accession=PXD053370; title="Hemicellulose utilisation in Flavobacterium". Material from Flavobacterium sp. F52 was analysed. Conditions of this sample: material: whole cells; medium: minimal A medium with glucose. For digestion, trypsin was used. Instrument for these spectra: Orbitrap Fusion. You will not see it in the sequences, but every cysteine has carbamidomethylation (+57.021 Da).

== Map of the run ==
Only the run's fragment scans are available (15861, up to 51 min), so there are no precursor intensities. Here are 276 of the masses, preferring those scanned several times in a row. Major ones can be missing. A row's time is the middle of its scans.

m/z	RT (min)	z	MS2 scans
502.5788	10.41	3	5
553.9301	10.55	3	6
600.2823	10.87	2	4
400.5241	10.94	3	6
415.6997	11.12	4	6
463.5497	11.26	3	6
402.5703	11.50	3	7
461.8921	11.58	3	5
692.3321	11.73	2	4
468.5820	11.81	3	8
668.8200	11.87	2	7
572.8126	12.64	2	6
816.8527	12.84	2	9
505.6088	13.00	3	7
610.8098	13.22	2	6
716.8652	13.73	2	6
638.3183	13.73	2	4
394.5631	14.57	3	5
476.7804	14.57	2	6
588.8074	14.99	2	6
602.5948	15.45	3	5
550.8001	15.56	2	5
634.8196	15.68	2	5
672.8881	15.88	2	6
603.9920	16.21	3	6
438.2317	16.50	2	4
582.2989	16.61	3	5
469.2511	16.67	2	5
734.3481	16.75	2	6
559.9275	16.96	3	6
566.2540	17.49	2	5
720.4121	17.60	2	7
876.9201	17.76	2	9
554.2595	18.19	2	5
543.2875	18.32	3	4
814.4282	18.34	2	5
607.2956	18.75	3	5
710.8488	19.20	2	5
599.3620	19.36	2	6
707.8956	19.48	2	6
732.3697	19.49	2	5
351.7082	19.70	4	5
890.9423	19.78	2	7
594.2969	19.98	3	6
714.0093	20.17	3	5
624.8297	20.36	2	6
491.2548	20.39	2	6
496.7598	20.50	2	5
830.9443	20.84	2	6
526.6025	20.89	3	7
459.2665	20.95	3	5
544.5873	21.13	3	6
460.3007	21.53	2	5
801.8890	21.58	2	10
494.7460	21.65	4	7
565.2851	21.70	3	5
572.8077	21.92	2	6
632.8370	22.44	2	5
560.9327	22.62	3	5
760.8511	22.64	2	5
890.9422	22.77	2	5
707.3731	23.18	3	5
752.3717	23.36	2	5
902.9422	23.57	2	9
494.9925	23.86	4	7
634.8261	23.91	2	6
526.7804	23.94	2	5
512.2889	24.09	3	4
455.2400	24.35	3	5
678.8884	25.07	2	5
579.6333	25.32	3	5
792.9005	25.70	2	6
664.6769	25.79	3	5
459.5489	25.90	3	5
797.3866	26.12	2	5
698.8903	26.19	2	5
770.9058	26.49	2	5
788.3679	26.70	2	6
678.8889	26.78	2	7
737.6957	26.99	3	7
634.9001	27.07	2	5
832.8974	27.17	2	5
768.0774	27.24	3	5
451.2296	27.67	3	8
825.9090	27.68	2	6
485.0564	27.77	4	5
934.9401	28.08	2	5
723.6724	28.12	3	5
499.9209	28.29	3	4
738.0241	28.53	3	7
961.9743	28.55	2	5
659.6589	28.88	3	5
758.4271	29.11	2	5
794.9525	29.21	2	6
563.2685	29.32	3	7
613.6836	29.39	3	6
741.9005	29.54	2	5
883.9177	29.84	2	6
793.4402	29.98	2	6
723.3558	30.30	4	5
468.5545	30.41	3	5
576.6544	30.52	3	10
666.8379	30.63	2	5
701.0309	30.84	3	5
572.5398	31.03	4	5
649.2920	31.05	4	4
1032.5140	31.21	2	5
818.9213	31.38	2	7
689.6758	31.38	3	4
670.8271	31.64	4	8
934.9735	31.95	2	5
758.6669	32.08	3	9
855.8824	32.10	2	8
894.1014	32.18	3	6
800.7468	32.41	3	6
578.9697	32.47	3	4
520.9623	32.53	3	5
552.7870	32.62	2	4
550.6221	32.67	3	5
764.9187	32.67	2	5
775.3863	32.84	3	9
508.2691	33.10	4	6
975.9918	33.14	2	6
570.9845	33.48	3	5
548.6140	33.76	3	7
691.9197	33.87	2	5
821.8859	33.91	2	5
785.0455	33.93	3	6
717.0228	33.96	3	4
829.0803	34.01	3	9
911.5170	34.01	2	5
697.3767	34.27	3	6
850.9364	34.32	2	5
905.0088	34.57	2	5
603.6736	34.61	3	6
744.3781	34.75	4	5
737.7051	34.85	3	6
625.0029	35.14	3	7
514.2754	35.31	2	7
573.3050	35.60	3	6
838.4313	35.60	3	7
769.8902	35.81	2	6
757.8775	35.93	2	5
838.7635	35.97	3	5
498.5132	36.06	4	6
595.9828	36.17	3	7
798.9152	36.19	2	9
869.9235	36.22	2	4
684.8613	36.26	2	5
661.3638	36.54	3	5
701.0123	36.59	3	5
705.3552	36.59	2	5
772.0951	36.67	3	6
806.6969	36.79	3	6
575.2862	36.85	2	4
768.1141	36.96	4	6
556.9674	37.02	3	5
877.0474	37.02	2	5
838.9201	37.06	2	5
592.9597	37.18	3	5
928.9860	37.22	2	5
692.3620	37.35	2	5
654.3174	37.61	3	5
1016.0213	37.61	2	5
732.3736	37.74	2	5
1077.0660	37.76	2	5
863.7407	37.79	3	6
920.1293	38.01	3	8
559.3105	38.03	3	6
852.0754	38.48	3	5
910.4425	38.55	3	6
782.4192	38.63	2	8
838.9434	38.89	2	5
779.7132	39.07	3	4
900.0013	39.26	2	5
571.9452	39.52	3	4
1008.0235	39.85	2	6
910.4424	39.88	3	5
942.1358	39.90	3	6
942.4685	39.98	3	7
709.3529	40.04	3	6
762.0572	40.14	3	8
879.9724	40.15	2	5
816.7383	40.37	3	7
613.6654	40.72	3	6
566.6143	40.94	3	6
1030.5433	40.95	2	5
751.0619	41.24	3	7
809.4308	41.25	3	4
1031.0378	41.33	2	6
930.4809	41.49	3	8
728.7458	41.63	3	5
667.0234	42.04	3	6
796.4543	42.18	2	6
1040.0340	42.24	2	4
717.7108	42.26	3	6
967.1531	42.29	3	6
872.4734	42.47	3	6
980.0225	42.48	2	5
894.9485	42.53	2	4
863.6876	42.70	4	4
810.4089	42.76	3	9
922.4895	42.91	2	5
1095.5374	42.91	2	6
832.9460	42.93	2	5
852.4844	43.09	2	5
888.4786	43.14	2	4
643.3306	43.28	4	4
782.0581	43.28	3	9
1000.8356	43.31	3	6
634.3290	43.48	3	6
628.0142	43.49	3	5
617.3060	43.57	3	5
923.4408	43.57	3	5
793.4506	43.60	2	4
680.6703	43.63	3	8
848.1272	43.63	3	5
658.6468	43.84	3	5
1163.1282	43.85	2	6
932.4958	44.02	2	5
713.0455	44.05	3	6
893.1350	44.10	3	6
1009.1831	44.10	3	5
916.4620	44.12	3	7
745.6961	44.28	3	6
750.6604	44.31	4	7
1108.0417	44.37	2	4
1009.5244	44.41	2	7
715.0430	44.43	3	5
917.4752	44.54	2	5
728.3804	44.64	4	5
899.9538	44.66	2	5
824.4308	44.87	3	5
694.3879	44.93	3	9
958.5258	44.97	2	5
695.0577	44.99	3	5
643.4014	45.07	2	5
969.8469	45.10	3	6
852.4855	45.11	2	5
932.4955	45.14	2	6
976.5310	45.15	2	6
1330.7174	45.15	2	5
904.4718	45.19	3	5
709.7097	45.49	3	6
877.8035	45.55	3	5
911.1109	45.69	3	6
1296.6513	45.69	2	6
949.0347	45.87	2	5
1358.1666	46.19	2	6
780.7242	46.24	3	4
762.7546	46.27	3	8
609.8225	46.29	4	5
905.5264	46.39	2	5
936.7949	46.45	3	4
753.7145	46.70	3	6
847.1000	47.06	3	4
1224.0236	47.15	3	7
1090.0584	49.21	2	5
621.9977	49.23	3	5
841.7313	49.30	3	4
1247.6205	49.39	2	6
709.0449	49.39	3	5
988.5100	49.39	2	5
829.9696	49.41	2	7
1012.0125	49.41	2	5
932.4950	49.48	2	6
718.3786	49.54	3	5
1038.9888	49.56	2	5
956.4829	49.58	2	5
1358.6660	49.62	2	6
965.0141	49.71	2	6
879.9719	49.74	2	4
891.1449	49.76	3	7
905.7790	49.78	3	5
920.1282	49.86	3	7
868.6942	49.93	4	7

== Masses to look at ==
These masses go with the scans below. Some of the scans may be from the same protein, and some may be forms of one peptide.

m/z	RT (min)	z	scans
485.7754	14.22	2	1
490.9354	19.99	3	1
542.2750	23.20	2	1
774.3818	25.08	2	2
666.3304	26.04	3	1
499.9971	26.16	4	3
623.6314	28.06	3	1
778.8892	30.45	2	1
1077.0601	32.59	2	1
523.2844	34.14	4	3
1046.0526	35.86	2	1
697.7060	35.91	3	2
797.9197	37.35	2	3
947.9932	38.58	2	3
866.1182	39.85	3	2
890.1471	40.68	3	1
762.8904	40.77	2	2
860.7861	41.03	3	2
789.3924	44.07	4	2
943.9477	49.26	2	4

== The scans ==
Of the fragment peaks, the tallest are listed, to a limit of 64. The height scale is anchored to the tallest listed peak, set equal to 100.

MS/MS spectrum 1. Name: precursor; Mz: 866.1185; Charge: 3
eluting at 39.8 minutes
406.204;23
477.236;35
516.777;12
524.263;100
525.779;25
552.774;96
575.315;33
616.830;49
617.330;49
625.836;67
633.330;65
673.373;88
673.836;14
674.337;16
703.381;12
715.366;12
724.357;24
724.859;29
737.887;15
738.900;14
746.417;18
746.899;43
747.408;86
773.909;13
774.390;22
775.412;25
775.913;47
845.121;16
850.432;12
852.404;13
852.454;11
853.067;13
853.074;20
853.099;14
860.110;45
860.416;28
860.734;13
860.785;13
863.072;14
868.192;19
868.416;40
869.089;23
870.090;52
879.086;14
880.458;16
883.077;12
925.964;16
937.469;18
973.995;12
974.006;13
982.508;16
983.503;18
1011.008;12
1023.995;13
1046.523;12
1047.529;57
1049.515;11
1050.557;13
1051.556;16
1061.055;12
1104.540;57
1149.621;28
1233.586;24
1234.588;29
Annotation: y11^2 (524.263); y12^2 (552.774); b13-H2O^2 (673.373); b12^2 (625.836); y7 (633.330); y11 (1047.529); y12 (1104.540); b12-NH3^2 (617.330); b12-H2O^2 (616.830); p-H2O^3 (860.110); b14^2 (746.899); y5 (477.236); b11^2 (575.315); y13 isotope (1234.588); y15^2 isotope (724.859); b11 (1149.621); b10^2 (525.779); b15^2 (775.412); y15^2 (724.357); y13 (1233.586); y4 (406.204); y8 (746.417); b9 (937.469); y14^2 isotope (674.337); b19^2 (982.508); b18^2 (925.964); b21-H2O^2 (1051.556); b14-H2O^2 (737.887); y14^2 (673.836); b10 (1050.557); y15-H2O^2 (715.366); b10-H2O^2 (516.777); b19-NH3^2 (973.995); b8 (850.432); b20^2 (1011.008); b17^2 (852.454)
Call: GISHIDNISLVTLEGPGM[Oxidation]IGVAGSSR - very high

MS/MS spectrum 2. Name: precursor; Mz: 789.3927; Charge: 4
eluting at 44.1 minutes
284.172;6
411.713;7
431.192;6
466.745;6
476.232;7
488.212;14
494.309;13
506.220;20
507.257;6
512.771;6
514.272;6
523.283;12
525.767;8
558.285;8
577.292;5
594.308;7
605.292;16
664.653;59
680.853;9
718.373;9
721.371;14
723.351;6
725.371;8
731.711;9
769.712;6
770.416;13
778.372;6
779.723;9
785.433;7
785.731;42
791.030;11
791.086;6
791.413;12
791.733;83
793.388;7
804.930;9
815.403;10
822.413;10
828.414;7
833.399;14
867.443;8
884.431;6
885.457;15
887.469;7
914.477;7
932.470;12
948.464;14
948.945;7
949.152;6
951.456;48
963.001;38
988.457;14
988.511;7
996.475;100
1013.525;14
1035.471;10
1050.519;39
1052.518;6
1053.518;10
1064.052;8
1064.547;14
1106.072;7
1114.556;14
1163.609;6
Annotation: y16^2 (996.475); y16^3 (664.653); b7 (951.456); b8 (1050.519); b6 (822.413); b8^2 (525.767); b7^2 (476.232); b6^2 (411.713); b9 (1163.609)
Call: LREFFEEVIPEDINQMVENLNEYRK - low
Source protein: precorrin-2 dehydrogenase (NU08_1106, A0A444W390, Flavobacterium anhuiense), if the peptide is right

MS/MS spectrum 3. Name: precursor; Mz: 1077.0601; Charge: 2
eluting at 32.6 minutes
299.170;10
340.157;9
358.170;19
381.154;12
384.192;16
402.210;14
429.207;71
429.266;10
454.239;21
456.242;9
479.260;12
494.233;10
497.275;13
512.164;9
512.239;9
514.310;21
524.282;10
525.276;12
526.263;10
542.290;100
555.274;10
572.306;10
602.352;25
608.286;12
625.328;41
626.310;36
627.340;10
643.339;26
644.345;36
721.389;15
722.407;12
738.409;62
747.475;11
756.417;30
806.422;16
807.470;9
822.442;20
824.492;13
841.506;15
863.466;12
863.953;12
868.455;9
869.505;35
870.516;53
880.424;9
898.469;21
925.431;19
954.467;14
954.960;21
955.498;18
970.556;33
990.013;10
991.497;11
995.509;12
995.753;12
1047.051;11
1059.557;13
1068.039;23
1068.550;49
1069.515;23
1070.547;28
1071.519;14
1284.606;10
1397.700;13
Annotation: b6 (542.290); b5 (429.207); b8-H2O (738.409); p-NH3^2 (1068.550); b7-H2O (625.328); b7-NH3 (626.310); b9 (869.505); b10 (970.556); b8 (756.417); b7 (643.339); y5 (602.352); y9 (1069.515); p-H2O^2 (1068.039); y16^2 (898.469); b4 (358.170); y8 (955.498); y14^2 (806.422); a9 (841.506); y6-H2O (721.389); b18^2 (954.467); y12 (1397.700); b19-NH3^2 (995.509); b6-NH3 (525.276); b6-H2O (524.282); internal NAI (299.170); internal TIIT (429.266); internal HQDL (494.233); y11 (1284.606); b4-H2O (340.157); internal QDLV (456.242); y7 (868.455)
Call: AATNAITIITNNSEHQDLVK - very high

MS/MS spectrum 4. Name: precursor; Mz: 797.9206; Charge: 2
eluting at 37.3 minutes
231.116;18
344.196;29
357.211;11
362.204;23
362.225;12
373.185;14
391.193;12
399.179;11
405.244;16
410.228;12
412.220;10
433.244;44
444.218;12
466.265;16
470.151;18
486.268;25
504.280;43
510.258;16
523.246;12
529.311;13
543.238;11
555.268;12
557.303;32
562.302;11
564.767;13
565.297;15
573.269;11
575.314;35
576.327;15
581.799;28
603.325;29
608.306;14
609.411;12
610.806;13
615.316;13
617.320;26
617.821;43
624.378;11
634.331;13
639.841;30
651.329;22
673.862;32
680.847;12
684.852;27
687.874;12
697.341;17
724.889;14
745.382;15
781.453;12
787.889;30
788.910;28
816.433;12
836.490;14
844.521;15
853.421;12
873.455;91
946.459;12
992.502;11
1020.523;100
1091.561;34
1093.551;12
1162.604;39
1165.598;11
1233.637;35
Annotation: y9 (1020.523); y8 (873.455); b4 (433.244); b5 (504.280); y11 (1162.604); b6 (575.314); y12 (1233.637); y10 (1091.561); b6-H2O (557.303); y13^2 (673.862); y5 (603.325); b3-H2O (344.196); y11^2 (581.799); p-H2O^2 (788.910); y12^2 (617.320); b5-H2O (486.268); b3 (362.204); y4 (466.265); b11^2 (565.297); b13-H2O^2 (634.331); y7 (816.433); internal TIAA (357.211)
Call: FTIAAAFGNVHGVYK - very high
Source protein: Fructose-bisphosphate aldolase (fbaA, A0A1G5AYS1, Flavobacterium anhuiense)

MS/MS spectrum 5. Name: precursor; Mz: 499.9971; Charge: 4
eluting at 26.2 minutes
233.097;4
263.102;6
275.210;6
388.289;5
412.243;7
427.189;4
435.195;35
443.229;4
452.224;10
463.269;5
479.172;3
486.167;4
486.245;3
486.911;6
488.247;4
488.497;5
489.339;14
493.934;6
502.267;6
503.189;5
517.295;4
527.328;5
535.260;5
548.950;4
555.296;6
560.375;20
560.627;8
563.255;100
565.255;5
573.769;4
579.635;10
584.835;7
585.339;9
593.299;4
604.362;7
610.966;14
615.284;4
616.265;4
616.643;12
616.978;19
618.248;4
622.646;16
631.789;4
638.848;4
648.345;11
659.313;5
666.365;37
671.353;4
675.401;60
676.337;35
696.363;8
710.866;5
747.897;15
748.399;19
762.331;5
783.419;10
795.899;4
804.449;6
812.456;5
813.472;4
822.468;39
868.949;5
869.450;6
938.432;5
Annotation: y6 (675.401); y11^2 (666.365); y12^2 isotope (748.399); y16^3 (622.646); y12^2 (747.897); y13^2 (783.419); y15^3 (579.635); y10^2 isotope (585.339); y14^3 (560.627); y10^2 (584.835); y5 (604.362); y2 (275.210); y15^2 isotope (869.450); y7 (812.456); b5 (503.189); y8^2 (463.269); y15^2 (868.949); y9^2 (527.328); b5-NH3 (486.167); a2 (233.097)
Call: MEGNAYYDKIHAELSKK - very high
Source protein: Cytochrome c (BB050_00977, A0AAC9CYG3, Flavobacterium anhuiense)

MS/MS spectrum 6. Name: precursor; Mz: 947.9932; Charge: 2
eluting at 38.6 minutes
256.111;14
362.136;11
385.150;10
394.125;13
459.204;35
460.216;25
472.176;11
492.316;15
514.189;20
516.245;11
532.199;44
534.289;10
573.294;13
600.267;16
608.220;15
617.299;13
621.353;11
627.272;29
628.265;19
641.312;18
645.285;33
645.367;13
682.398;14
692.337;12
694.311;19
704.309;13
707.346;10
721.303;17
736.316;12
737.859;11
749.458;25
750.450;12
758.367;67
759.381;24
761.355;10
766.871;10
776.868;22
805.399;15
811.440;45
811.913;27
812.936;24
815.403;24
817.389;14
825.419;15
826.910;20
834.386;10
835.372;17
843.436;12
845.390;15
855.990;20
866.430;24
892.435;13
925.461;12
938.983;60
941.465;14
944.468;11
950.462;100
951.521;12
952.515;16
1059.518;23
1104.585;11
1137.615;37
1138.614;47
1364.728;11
Annotation: b6 (758.367); p-H2O^2 (938.983); y10 isotope (1138.614); y14^2 (811.440); b4 (532.199); y10 (1137.615); internal SEEI (459.204); b5 (645.285); b5-H2O (627.272); b15-NH3^2 (866.430); b4-H2O (514.189); y4 (492.316); b14^2 (825.419); b7 (845.390); y12^2 (682.398); b2-H2O (256.111); b3-H2O (385.150); b13-H2O^2 (766.871)
Call: WSEEIISLSDDKFVVK - high
Source protein: Lipocalin-like domain-containing protein (BB050_02588, A0AAC9GIK4, Flavobacterium anhuiense)

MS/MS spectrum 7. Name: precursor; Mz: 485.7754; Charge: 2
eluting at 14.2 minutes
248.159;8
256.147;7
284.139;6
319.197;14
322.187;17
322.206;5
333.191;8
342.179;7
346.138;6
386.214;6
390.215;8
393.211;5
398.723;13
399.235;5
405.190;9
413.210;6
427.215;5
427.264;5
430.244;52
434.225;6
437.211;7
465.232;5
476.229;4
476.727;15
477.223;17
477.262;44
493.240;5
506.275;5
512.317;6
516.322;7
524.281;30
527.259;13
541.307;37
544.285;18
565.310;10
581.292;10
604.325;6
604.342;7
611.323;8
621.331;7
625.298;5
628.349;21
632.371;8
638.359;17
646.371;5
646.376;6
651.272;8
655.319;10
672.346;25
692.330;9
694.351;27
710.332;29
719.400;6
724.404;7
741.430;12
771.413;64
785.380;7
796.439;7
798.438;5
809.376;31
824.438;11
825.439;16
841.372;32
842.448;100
Annotation: y7 (842.448); y6 (771.413); y3 (430.244); p-NH3^2 (477.262); b5 (541.307); b5-NH3 (524.281); y5 (672.346); y4 (544.285); b6 (638.359); y4-NH3 (527.259); b7 (824.438); y5-NH3 (655.319); y2 (333.191); internal VQN (342.179); b6-NH3 (621.331); a7 (796.439); internal AVQN (413.210); internal PW (284.139); b4 (427.264)
Call: KAVQNPWK - very high

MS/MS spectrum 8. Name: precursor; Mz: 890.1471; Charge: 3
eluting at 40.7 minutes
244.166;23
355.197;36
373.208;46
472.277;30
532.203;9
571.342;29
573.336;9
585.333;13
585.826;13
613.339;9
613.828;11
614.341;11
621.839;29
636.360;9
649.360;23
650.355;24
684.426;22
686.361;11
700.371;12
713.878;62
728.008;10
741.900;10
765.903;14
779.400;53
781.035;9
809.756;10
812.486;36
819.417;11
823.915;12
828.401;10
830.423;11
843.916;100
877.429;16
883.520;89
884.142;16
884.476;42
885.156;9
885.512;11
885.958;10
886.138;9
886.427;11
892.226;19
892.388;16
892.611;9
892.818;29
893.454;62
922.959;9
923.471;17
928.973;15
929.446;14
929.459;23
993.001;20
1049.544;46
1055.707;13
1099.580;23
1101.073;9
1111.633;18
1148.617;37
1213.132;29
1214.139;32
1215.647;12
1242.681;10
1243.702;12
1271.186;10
Annotation: b15^2 (843.916); y8 (883.520); b13^2 (713.878); b16^2 (893.454); b14^2 (779.400); y3 (373.208); b19^2 (1049.544); p-NH3^3 (884.476); b21^2 (1148.617); y7 (812.486); y3-H2O (355.197); y4 (472.277); y11^2 (621.839); b22^2 (1213.132); y5 (571.342); y2 (244.166); b12^2 (649.360); y6 (684.426); b18^2 (993.001); y10 (1111.633); p-H2O^3 (884.142); b17^2 (928.973); b10^2 (585.333); y15^2 (823.915); y12^2 (686.361); y11 (1242.681); y22^3 (809.756)
Call: KIPKDELPTFGAEMEVAQIVVEPK - very high
Source protein: Foldase protein PrsA 3 (prsA3, A0AAC9CXQ1, Flavobacterium anhuiense)

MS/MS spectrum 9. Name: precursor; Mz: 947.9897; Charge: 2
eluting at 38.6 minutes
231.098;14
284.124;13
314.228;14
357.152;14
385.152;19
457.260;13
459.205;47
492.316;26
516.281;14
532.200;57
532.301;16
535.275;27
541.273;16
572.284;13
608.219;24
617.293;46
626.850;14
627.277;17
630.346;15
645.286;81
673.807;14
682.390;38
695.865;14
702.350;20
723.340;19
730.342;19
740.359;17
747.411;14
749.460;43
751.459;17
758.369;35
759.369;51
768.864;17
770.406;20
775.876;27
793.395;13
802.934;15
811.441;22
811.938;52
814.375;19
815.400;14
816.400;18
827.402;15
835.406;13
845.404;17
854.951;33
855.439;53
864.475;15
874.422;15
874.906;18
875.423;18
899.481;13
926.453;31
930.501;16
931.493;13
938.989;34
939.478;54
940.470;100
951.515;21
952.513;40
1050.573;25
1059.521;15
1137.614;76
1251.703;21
Same precursor as scan 6 and at about the same time. Shared peaks include scan 6's b4, b5, b6, b7, y4, y10, y12^2 and y14^2.
Annotation: b8-H2O (940.470); b5 (645.286); y10 (1137.614); b4 (532.200); p-NH3^2 (939.478); internal SEEI (459.205); a5 (617.293); y12^2 (682.390); b6 (758.369); p-H2O^2 (938.989); y15^2 (854.951); b13^2 (775.876); y4 (492.316); y9 (1050.573); y14^2 (811.441); b12^2 (702.350); b3-H2O (385.152); b14-H2O^2 (816.400); b7 (845.404); b5-H2O (627.277); b6-H2O (740.359); b7-H2O (827.402); y14-NH3^2 (802.934)
Call: WSEEIISLSDDKFVVK - very high
Source protein: Lipocalin-like domain-containing protein (BB050_02588, A0AAC9GIK4, Flavobacterium anhuiense)

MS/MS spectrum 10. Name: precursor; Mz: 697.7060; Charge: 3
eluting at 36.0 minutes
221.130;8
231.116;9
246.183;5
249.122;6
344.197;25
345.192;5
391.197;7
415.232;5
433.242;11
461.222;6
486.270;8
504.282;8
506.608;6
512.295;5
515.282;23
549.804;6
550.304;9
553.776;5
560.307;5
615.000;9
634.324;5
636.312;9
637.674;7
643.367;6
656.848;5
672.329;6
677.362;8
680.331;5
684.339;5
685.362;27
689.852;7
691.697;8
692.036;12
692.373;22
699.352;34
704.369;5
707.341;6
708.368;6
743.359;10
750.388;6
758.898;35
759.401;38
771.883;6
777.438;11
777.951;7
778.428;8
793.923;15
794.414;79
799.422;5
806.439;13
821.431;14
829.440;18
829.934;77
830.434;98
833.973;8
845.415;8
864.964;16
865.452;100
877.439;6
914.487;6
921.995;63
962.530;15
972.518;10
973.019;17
Compared with scan 4, this peptide measures about 496.27 Da heavier. Recurring here: that scan's b4 and b5. Moved by the same mass, divided by the ion's charge: that scan's y4 to 962.530 (y9 here), y11^2 to 829.934 (y16^2 here), y12^2 to 865.452 (y17^2 here), y13^2 to 921.995 (y18^2 here).
Annotation: y17^2 (865.452); y16^2 isotope (830.434); y15^2 (794.414); y16^2 (829.934); y18^2 (921.995); y14^2 isotope (759.401); y14^2 (758.898); y13^2 (685.362); b3-H2O (344.197); y5 (515.282); p-NH3^3 isotope (692.373); y19^2 isotope (973.019); y9 (962.530); y16-NH3^2 (821.431); y7 (806.439); p-NH3^3 (692.036); b4 (433.242); y19^2 (972.518); y18^3 (615.000); b2-H2O (231.116); y10^2 (550.304); a2 (221.130); p-H2O^3 (691.697); b5-H2O (486.270); b5 (504.282); b2 (249.122); y14-NH3^2 (750.388); b7-H2O (704.369); b13-H2O^2 (634.324); b4-H2O (415.232); y12^2 (656.848); y2 (246.183)
Call: FTIAAAFGNVHGVYKPGN[Deamidated]VK - high
Source protein: Fructose-bisphosphate aldolase (fbaA, A0A1G5AYS1, Flavobacterium anhuiense)

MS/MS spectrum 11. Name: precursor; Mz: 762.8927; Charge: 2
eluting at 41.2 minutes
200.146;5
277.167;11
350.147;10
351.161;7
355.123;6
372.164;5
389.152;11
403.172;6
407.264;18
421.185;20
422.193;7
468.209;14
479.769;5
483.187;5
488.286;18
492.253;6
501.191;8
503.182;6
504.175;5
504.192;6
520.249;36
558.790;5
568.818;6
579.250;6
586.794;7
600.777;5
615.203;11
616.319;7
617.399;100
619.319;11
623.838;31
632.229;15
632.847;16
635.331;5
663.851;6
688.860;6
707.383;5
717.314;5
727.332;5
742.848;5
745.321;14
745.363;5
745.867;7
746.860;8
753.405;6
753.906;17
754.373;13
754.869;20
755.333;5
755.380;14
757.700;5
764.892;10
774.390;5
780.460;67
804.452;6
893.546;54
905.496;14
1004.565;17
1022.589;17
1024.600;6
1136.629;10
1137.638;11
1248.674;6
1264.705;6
Annotation: y5 (617.399); y6 (780.460); y7 (893.546); y10-H2O^2 (623.838); p-NH3^2 isotope (754.869); y3 (407.264); y8 (1022.589); y8-H2O (1004.565); y10^2 (632.847); b5 (632.229); b6 (745.321); p-NH3^2 (754.373); b3 (389.152); b5-NH3 (615.203); y9 isotope (1137.638); y9 (1136.629); internal EQNE (501.191); b4 (503.182); y11-NH3^2 (688.860); y9^2 (568.818)
Call: MEQNELYPIFLK - very high
Source protein: precorrin-2 dehydrogenase (NU08_1106, A0A444W390, Flavobacterium anhuiense)

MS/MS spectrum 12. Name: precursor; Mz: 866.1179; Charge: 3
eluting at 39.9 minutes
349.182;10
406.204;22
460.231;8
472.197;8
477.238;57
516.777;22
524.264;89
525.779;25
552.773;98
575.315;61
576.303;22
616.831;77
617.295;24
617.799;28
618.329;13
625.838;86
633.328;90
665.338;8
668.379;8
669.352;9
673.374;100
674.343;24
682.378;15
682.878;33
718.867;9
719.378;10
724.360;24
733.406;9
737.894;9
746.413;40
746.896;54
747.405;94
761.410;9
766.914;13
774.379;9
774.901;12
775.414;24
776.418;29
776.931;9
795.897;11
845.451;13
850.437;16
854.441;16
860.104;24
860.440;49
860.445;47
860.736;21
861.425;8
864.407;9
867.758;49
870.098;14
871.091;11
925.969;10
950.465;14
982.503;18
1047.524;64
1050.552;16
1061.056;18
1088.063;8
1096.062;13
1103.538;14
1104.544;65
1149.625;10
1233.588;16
The same precursor as scan 1 and at about the same time. Recurring here: that scan's y7, y8, y11, y11^2, y12, y12^2, y13 and y15^2.
Annotation: b13-H2O^2 (673.374); y12^2 (552.773); b14^2 isotope (747.405); y7 (633.328); y11^2 (524.264); b12^2 (625.838); b12-H2O^2 (616.831); y12 (1104.544); y11 (1047.524); b11^2 (575.315); y5 (477.238); b14^2 (746.896); p-H2O^3 isotope (860.440); p-NH3^3 (860.445); y8 (746.413); y13^2 isotope (617.799); b10^2 (525.779); b15^2 (775.414); y15^2 (724.360); p-H2O^3 (860.104); y13^2 (617.295); b10-H2O^2 (516.777); y6 (576.303); y4 (406.204); b19^2 (982.503); y13 (1233.588); b8 (850.437); b10 (1050.552); b13^2 (682.378); y10 (950.465); b22^2 (1096.062); b18^2 (925.969); b11 (1149.625); y3 (349.182); b14-H2O^2 (737.894); b9-H2O^2 (460.231)
Call: GISHIDNISLVTLEGPGM[Oxidation]IGVAGSSR - very high

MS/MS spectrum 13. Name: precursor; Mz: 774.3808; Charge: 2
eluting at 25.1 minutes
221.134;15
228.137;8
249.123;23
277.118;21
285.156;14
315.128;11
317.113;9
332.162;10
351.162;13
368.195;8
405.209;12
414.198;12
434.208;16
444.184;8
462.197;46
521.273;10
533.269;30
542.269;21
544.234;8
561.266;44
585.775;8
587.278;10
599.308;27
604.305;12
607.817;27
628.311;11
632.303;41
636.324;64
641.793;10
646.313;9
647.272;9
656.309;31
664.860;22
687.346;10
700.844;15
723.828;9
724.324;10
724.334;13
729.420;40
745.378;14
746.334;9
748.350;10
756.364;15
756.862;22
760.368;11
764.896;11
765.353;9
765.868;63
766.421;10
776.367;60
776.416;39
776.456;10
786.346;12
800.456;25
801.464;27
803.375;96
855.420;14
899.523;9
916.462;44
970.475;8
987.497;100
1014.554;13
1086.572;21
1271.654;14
Annotation: y7 (803.375); y12^2 (636.324); p-NH3^2 (765.868); b4 (462.197); y6 (656.309); y11-NH3^2 (599.308); y11^2 (607.817); a2 (249.123); b2 (277.118); y5 (542.269); y10 (1086.572); y13^2 (700.844); b7 (745.378); y12 (1271.654); y7-NH3 (786.346); y4 (405.209); b6-H2O (628.311); internal EGQ (315.128); b6 (646.313); b4-H2O (444.184)
Call: FEGQIAVFNHNGSK - high
Source protein: Molybdopterin-synthase adenylyltransferase (NU08_3766, A0A444VUP1, Flavobacterium anhuiense)

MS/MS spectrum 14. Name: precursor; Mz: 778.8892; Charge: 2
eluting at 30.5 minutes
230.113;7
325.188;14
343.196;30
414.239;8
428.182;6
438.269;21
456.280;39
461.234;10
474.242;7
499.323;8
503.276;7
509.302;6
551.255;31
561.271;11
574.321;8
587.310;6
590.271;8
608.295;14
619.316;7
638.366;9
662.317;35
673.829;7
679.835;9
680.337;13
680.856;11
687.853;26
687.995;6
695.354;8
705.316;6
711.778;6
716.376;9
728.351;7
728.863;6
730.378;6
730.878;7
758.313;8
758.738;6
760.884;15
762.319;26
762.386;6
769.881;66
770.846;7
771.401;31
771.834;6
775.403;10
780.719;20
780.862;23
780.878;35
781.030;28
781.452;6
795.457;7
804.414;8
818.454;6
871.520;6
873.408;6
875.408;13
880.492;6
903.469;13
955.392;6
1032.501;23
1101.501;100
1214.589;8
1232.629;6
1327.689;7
Annotation: y10 (1101.501); p-H2O^2 (769.881); b4 (456.280); y10^2 (551.255); b3 (343.196); y7 (762.319); b4-H2O (438.269); b3-H2O (325.188); y8 (875.408); y4 (461.234); y11 (1214.589); y5 (590.271); b7 (795.457); b2 (230.113)
Call: QTILPEIGDEGQEK - very high
Source protein: Molybdopterin-synthase adenylyltransferase (NU08_3766, A0A444VUP1, Flavobacterium anhuiense)

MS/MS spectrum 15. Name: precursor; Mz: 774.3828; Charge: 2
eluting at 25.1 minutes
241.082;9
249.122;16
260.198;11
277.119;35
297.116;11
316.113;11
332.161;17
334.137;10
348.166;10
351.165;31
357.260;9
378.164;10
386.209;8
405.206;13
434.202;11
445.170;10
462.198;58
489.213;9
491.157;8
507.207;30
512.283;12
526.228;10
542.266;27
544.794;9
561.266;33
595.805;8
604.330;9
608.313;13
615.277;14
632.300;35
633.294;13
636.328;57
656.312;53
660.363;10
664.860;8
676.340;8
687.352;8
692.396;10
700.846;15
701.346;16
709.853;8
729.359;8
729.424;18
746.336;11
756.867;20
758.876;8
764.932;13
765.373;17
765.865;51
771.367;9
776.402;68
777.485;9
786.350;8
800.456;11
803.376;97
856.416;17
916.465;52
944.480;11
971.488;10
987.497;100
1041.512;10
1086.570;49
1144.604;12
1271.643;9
The same precursor as scan 13 and at about the same time. Shared peaks include that scan's y4, y5, y6, y7, y10, y12, y12^2 and y13^2.
Annotation: y7 (803.376); b4 (462.198); y12^2 (636.328); y6 (656.312); p-NH3^2 (765.865); y10 (1086.570); b2 (277.119); y5 (542.266); p-H2O^2 (765.373); a2 (249.122); y13^2 isotope (701.346); y13^2 (700.846); y4 (405.206); a4 (434.202); b4-NH3 (445.170); b3 (334.137); y12 (1271.643); y7-NH3 (786.350)
Call: FEGQIAVFNHNGSK - high
Source protein: Molybdopterin-synthase adenylyltransferase (NU08_3766, A0A444VUP1, Flavobacterium anhuiense)

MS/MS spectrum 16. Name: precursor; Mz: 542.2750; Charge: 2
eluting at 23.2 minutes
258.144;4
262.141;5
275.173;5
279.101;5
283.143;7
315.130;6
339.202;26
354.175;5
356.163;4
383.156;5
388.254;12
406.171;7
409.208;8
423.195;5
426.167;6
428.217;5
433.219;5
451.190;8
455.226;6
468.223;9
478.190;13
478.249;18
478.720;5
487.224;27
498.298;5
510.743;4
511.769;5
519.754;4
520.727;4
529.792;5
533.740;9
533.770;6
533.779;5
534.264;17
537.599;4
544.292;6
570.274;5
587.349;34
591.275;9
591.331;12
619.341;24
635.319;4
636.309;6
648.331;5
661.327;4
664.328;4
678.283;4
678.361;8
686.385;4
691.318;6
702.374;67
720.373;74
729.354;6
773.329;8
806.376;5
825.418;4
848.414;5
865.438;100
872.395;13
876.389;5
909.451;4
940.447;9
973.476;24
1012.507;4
Annotation: y7 (865.438); y6 (702.374); y5 (587.349); internal YDAQ (478.190); y3 (388.254); internal FYD (426.167); internal DAQ (315.130); y4-H2O (498.298); y7-NH3 (848.414); y2 (275.173); y7^2 (433.219); y2-NH3 (258.144); y8 (1012.507); b6-H2O (678.283)
Call: AFYDAQIQK - very high
Source protein: Cytochrome c (BB050_00977, A0AAC9CYG3, Flavobacterium anhuiense)

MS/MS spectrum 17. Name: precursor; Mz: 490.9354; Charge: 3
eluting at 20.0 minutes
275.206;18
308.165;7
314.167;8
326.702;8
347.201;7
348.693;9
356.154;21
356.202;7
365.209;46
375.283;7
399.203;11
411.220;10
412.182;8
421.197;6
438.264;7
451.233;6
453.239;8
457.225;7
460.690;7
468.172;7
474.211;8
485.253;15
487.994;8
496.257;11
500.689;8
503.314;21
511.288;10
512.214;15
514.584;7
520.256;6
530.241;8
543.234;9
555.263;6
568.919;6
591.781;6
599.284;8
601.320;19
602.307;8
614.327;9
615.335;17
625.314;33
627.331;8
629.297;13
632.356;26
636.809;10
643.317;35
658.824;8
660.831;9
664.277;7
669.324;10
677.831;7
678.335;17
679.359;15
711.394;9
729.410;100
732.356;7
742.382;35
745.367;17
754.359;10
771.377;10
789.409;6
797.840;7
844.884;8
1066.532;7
Annotation: y6 (729.410); y6^2 (365.209); b6 (643.317); b7 (742.382); b6-H2O (625.314); y5 (632.356); y4 (503.314); y2 (275.206); y5-NH3 (615.335); y12^2 (679.359); p-NH3^3 (485.253); b8-H2O^2 (411.220); y6-H2O (711.394); y11-NH3^2 (627.331); y12^3 (453.239); y6-H2O^2 (356.202); y5-NH3^2 (308.165)
Call: LSAHSFVPEEVKK - very high
Source protein: Glycosyl hydrolase family 109 protein 1 (BB050_00269, A0AAC9CX72, Flavobacterium anhuiense)

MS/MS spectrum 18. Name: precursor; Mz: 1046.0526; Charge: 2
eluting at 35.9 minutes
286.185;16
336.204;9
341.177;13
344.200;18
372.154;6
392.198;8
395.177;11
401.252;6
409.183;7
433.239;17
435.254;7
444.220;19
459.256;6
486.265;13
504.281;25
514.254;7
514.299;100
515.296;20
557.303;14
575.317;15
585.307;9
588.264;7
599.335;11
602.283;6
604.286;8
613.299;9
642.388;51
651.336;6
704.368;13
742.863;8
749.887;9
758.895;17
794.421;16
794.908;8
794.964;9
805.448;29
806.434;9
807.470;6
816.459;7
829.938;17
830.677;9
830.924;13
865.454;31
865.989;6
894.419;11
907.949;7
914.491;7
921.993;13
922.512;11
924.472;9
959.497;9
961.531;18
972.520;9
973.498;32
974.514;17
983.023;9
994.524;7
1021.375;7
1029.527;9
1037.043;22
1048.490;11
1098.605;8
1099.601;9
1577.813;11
Same neutral mass as scan 10, at another charge and at about the same time. A modification may sit on another residue here, which would move the fragments between the two sites. The peaks in common include scan 10's b4, b5, y14^2, y15^2, y16^2, y17^2, y18^2 and y19^2.
Annotation: y5 (514.299); y6 (642.388); y17^2 (865.454); y7 (805.448); b5 (504.281); p-H2O^2 (1037.043); b3-H2O (344.200); y9 (961.531); b4 (433.239); y14^2 (758.895); y16^2 (829.938); y15^2 (794.421); b6 (575.317); b6-H2O (557.303); y18^2 (921.993); b7-H2O (704.368); b5-H2O (486.265); y11^2 (599.335); b9 (894.419); b15 (1577.813); y19^2 (972.520); y10 isotope (1099.601); y10 (1098.605); internal GN[Deamidated]VH (409.183)
Call: FTIAAAFGN[Deamidated]VHGVYKPGNVK - very high
Source protein: Fructose-bisphosphate aldolase (fbaA, A0A1G5AYS1, Flavobacterium anhuiense)

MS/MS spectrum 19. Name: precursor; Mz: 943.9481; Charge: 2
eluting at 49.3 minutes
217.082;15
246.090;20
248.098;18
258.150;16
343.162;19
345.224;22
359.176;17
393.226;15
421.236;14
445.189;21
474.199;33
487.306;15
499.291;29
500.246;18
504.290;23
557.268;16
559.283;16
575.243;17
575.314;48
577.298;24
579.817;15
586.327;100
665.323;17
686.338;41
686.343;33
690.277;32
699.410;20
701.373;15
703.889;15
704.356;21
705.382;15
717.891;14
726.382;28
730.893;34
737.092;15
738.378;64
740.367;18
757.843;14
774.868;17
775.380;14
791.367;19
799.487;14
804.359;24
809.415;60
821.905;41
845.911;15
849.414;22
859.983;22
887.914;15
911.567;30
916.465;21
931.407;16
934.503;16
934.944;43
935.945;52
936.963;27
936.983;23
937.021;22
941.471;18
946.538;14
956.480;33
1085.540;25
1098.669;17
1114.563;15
Annotation: y6 (738.378); y7 (809.415); y5 (575.314); p-H2O^2 (934.944); y8 (956.480); b4 (474.199); b6 (690.277); y3 (345.224); internal IDTD (445.189); b2 (246.090); internal NID (343.162); b5 (575.243); b3 (359.176); b8 (931.407)
Call: MNIDTDLQFAYTEGIR - very high
Source protein: Fructose-bisphosphate aldolase (fbaA, A0A1G5AYS1, Flavobacterium anhuiense)

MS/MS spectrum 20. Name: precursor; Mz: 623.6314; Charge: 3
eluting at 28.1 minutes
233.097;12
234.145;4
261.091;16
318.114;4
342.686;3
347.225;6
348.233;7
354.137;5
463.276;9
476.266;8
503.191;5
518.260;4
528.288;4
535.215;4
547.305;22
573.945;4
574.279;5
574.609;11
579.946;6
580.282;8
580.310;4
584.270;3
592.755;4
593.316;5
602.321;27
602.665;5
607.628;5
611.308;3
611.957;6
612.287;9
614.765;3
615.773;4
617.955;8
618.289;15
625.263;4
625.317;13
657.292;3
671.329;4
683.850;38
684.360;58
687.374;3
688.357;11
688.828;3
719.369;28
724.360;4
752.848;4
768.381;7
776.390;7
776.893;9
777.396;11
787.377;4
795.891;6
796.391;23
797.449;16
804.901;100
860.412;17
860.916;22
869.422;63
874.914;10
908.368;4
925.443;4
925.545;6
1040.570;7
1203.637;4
Relative to scan 5, this peptide measures about 128.09 Da lighter. Shared peaks include that scan's b5. Shifted by that mass, divided by the ion's charge: that scan's y5 to 476.266 (y4 here), y6 to 547.305 (y5 here), y7 to 684.360 (y6 here), y9^2 to 463.276 (y8^2 here), y11^2 to 602.321 (y10^2 here).
Annotation: y14^2 (804.901); y15^2 (869.422); y6 (684.360); y11^2 (683.850); y12^2 (719.369); y10^2 (602.321); y14-NH3^2 (796.391); y5 (547.305); y15-NH3^2 (860.916); y15-H2O^2 (860.412); y7 (797.449); b2 (261.091); p-NH3^3 isotope (618.289); a2 (233.097); y13^2 2nd isotope (777.396); y8^2 (463.276); y13^2 isotope (776.893); y4 (476.266); p-NH3^3 (617.955); y9 (1040.570); y13^2 (776.390); y8 (925.545); y14-H2O^2 (795.891); y3 (347.225); b5 (503.191); y10-H2O^2 (593.316); y10 (1203.637); b3 (318.114); y2 (234.145); y6^2 (342.686)
Call: MEGNAYYDKIHAELSK - very high
Source protein: Cytochrome c (BB050_00977, A0AAC9CYG3, Flavobacterium anhuiense)

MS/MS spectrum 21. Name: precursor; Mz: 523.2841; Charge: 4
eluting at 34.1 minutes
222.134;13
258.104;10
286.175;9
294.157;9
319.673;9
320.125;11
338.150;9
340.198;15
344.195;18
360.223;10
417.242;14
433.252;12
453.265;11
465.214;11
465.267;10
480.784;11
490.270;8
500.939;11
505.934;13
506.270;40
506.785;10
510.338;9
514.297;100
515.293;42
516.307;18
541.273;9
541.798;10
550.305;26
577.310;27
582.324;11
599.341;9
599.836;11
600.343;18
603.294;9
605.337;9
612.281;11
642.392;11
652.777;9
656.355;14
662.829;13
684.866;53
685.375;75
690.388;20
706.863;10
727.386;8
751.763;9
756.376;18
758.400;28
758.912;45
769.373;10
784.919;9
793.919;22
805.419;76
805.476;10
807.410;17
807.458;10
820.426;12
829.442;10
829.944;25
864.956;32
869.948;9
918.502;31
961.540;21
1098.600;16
Compared with scan 18, this peptide measures about 0.98 Da lighter. Shared peaks include scan 18's y5, y6, y9, y10 and y11^2. Moved by the same mass, divided by the ion's charge: that scan's y14^2 to 758.400, y15^2 to 793.919, y16^2 to 829.442, y17^2 to 864.956.
Annotation: y5 (514.297); y13^2 (684.866); y17^2 (864.956); y14^2 (758.400); y15^2 (793.919); y9 (961.540); b3-H2O (344.195); y10 (1098.600); y4 (417.242); y12^2 (656.355); y14^3 (505.934); b4 (433.252); y6 (642.392); y16^2 (829.442); y3 (360.223); internal TIA (286.175); y11^2 (599.341)
Call: FTIAAAFGNVHGVYKPGNVK - very high
Source protein: Fructose-bisphosphate aldolase (fbaA, A0A1G5AYS1, Flavobacterium anhuiense)
Further peaks fit a co-eluting peptide: KIDLASLMR, 2+, precursor 523.80. Ions: y4 (506.270); y5 (577.310); y6 (690.388); y7 (805.419); y8 (918.502)

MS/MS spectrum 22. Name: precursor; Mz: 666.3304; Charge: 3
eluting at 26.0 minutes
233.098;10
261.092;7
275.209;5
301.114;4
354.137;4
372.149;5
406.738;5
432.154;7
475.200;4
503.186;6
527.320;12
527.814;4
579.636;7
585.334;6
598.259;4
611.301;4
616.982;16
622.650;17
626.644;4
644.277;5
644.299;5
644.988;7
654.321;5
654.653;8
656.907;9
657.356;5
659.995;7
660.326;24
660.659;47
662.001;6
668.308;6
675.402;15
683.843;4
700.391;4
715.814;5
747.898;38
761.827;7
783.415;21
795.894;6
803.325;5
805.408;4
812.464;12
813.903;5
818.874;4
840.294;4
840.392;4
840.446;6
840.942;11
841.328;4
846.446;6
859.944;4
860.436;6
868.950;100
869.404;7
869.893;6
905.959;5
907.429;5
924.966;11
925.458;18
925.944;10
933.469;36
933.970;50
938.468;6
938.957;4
Same neutral mass as scan 5, at another charge and at about the same time. Shared peaks include that scan's y6, y7, y9^2, y12^2, y13^2, y15^2, y15^3 and y16^3.
Annotation: y15^2 (868.950); y16^2 isotope (933.970); p-NH3^3 (660.659); y12^2 (747.898); y16^2 (933.469); p-H2O^3 (660.326); y13^2 (783.415); y16^3 (622.650); y6 (675.402); y7 (812.464); y9^2 (527.320); y16-NH3^2 (924.966); y14^2 isotope (840.942); a2 (233.098); b16^2 (925.944); b2 (261.092); y15^3 (579.636); b13^2 (761.827); b4 (432.154); y14^2 (840.446); b5 (503.186); y15-NH3^2 (860.436); y7^2 (406.738); y11-H2O^2 (657.356); internal EGNA (372.149); y2 (275.209); y15-H2O^2 (859.944); internal EGN (301.114)
Call: MEGNAYYDKIHAELSKK - very high
Source protein: Cytochrome c (BB050_00977, A0AAC9CYG3, Flavobacterium anhuiense)

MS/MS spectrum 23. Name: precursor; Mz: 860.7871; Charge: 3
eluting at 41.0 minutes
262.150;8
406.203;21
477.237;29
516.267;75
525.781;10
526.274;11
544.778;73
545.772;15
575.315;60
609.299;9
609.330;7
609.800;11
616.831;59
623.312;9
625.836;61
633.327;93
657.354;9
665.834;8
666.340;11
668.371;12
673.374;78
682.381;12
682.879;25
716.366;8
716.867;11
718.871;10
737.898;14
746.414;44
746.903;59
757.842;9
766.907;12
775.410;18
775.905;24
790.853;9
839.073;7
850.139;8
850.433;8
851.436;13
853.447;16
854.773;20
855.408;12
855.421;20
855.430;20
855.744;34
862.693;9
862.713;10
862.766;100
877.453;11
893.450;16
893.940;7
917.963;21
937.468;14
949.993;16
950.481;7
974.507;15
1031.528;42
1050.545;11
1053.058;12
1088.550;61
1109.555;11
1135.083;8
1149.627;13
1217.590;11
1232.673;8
Against scan 12, the neutral mass is about 15.99 Da lighter. Shared peaks include that scan's b12^2, b13^2, b14^2, b15^2, y4, y5, y7 and y8. Moved by the same mass, divided by the ion's charge: scan 12's b18^2 to 917.963, b19^2 to 974.507, y11 to 1031.528, y11^2 to 516.267, y12 to 1088.550.
Annotation: y7 (633.327); b13-H2O^2 (673.374); y11^2 (516.267); y12^2 (544.778); y12 (1088.550); b12^2 (625.836); b11^2 (575.315); b14^2 (746.903); b12-H2O^2 (616.831); y8 (746.414); y11 (1031.528); y5 (477.237); b15^2 isotope (775.905); y4 (406.203); b18^2 (917.963); p-H2O^3 (854.773); b15^2 (775.410); b19^2 (974.507); b14-H2O^2 (737.898); b9 (937.468); b11 (1149.627); b13^2 (682.381); b15-NH3^2 (766.907); y15^2 isotope (716.867); b10 (1050.545); y13^2 isotope (609.800); y14^2 isotope (666.340); y9 (877.453); y13 (1217.590); b10^2 (525.781); y13^2 (609.299); b6 (623.312); b8 (850.433); y2 (262.150); y14^2 (665.834); y15^2 (716.366)
Call: GISHIDNISLVTLEGPGMIGVAGSSR - very high

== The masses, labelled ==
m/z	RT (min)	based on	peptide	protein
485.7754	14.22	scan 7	KAVQNPWK	-
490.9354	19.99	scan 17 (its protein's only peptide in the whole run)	LSAHSFVPEEVKK	Glycosyl hydrolase family 109 protein 1 (A0AAC9CX72) (rests on one peptide)
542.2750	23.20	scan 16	AFYDAQIQK	Cytochrome c (A0AAC9CYG3)
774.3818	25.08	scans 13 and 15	FEGQIAVFNHNGSK	Molybdopterin-synthase adenylyltransferase (A0A444VUP1)
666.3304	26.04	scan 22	MEGNAYYDKIHAELSKK	Cytochrome c (A0AAC9CYG3)
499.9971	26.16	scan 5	MEGNAYYDKIHAELSKK	Cytochrome c (A0AAC9CYG3)
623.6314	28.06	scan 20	MEGNAYYDKIHAELSK	Cytochrome c (A0AAC9CYG3)
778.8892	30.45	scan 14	QTILPEIGDEGQEK	Molybdopterin-synthase adenylyltransferase (A0A444VUP1)
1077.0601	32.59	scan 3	AATNAITIITNNSEHQDLVK	-
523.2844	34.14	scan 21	FTIAAAFGNVHGVYKPGNVK	fbaA
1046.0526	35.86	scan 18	FTIAAAFGN[Deamidated]VHGVYKPGNVK	fbaA
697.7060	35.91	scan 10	FTIAAAFGNVHGVYKPGN[Deamidated]VK	fbaA
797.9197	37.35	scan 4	FTIAAAFGNVHGVYK	fbaA
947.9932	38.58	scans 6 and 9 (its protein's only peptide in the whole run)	WSEEIISLSDDKFVVK	Lipocalin-like domain-containing protein (A0AAC9GIK4) (rests on one peptide)
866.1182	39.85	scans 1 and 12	GISHIDNISLVTLEGPGM[Oxidation]IGVAGSSR	-
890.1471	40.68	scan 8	KIPKDELPTFGAEMEVAQIVVEPK	prsA3
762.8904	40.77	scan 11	MEQNELYPIFLK	precorrin-2 dehydrogenase (A0A444W390)
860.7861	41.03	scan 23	GISHIDNISLVTLEGPGMIGVAGSSR	-
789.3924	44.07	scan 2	LREFFEEVIPEDINQMVENLNEYRK (uncertain)	precorrin-2 dehydrogenase (A0A444W390), if the peptide is right
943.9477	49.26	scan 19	MNIDTDLQFAYTEGIR	fbaA

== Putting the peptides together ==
- Scans 4, 10, 18, 19 and 21: 3 peptides of Fructose-bisphosphate aldolase (fbaA, A0A1G5AYS1, Flavobacterium anhuiense). These scans cover residues 213-232 and 282-297 of its 355 residues.
- Scans 5, 16, 20 and 22: 3 peptides of Cytochrome c (BB050_00977, A0AAC9CYG3, Flavobacterium anhuiense). These scans cover residues 355-363 and 446-462 of its 483 residues.
- Scans 13, 14 and 15: 2 peptides of Molybdopterin-synthase adenylyltransferase (NU08_3766, A0A444VUP1, Flavobacterium anhuiense). These scans cover residues 13-26 and 155-168 of its 236 residues.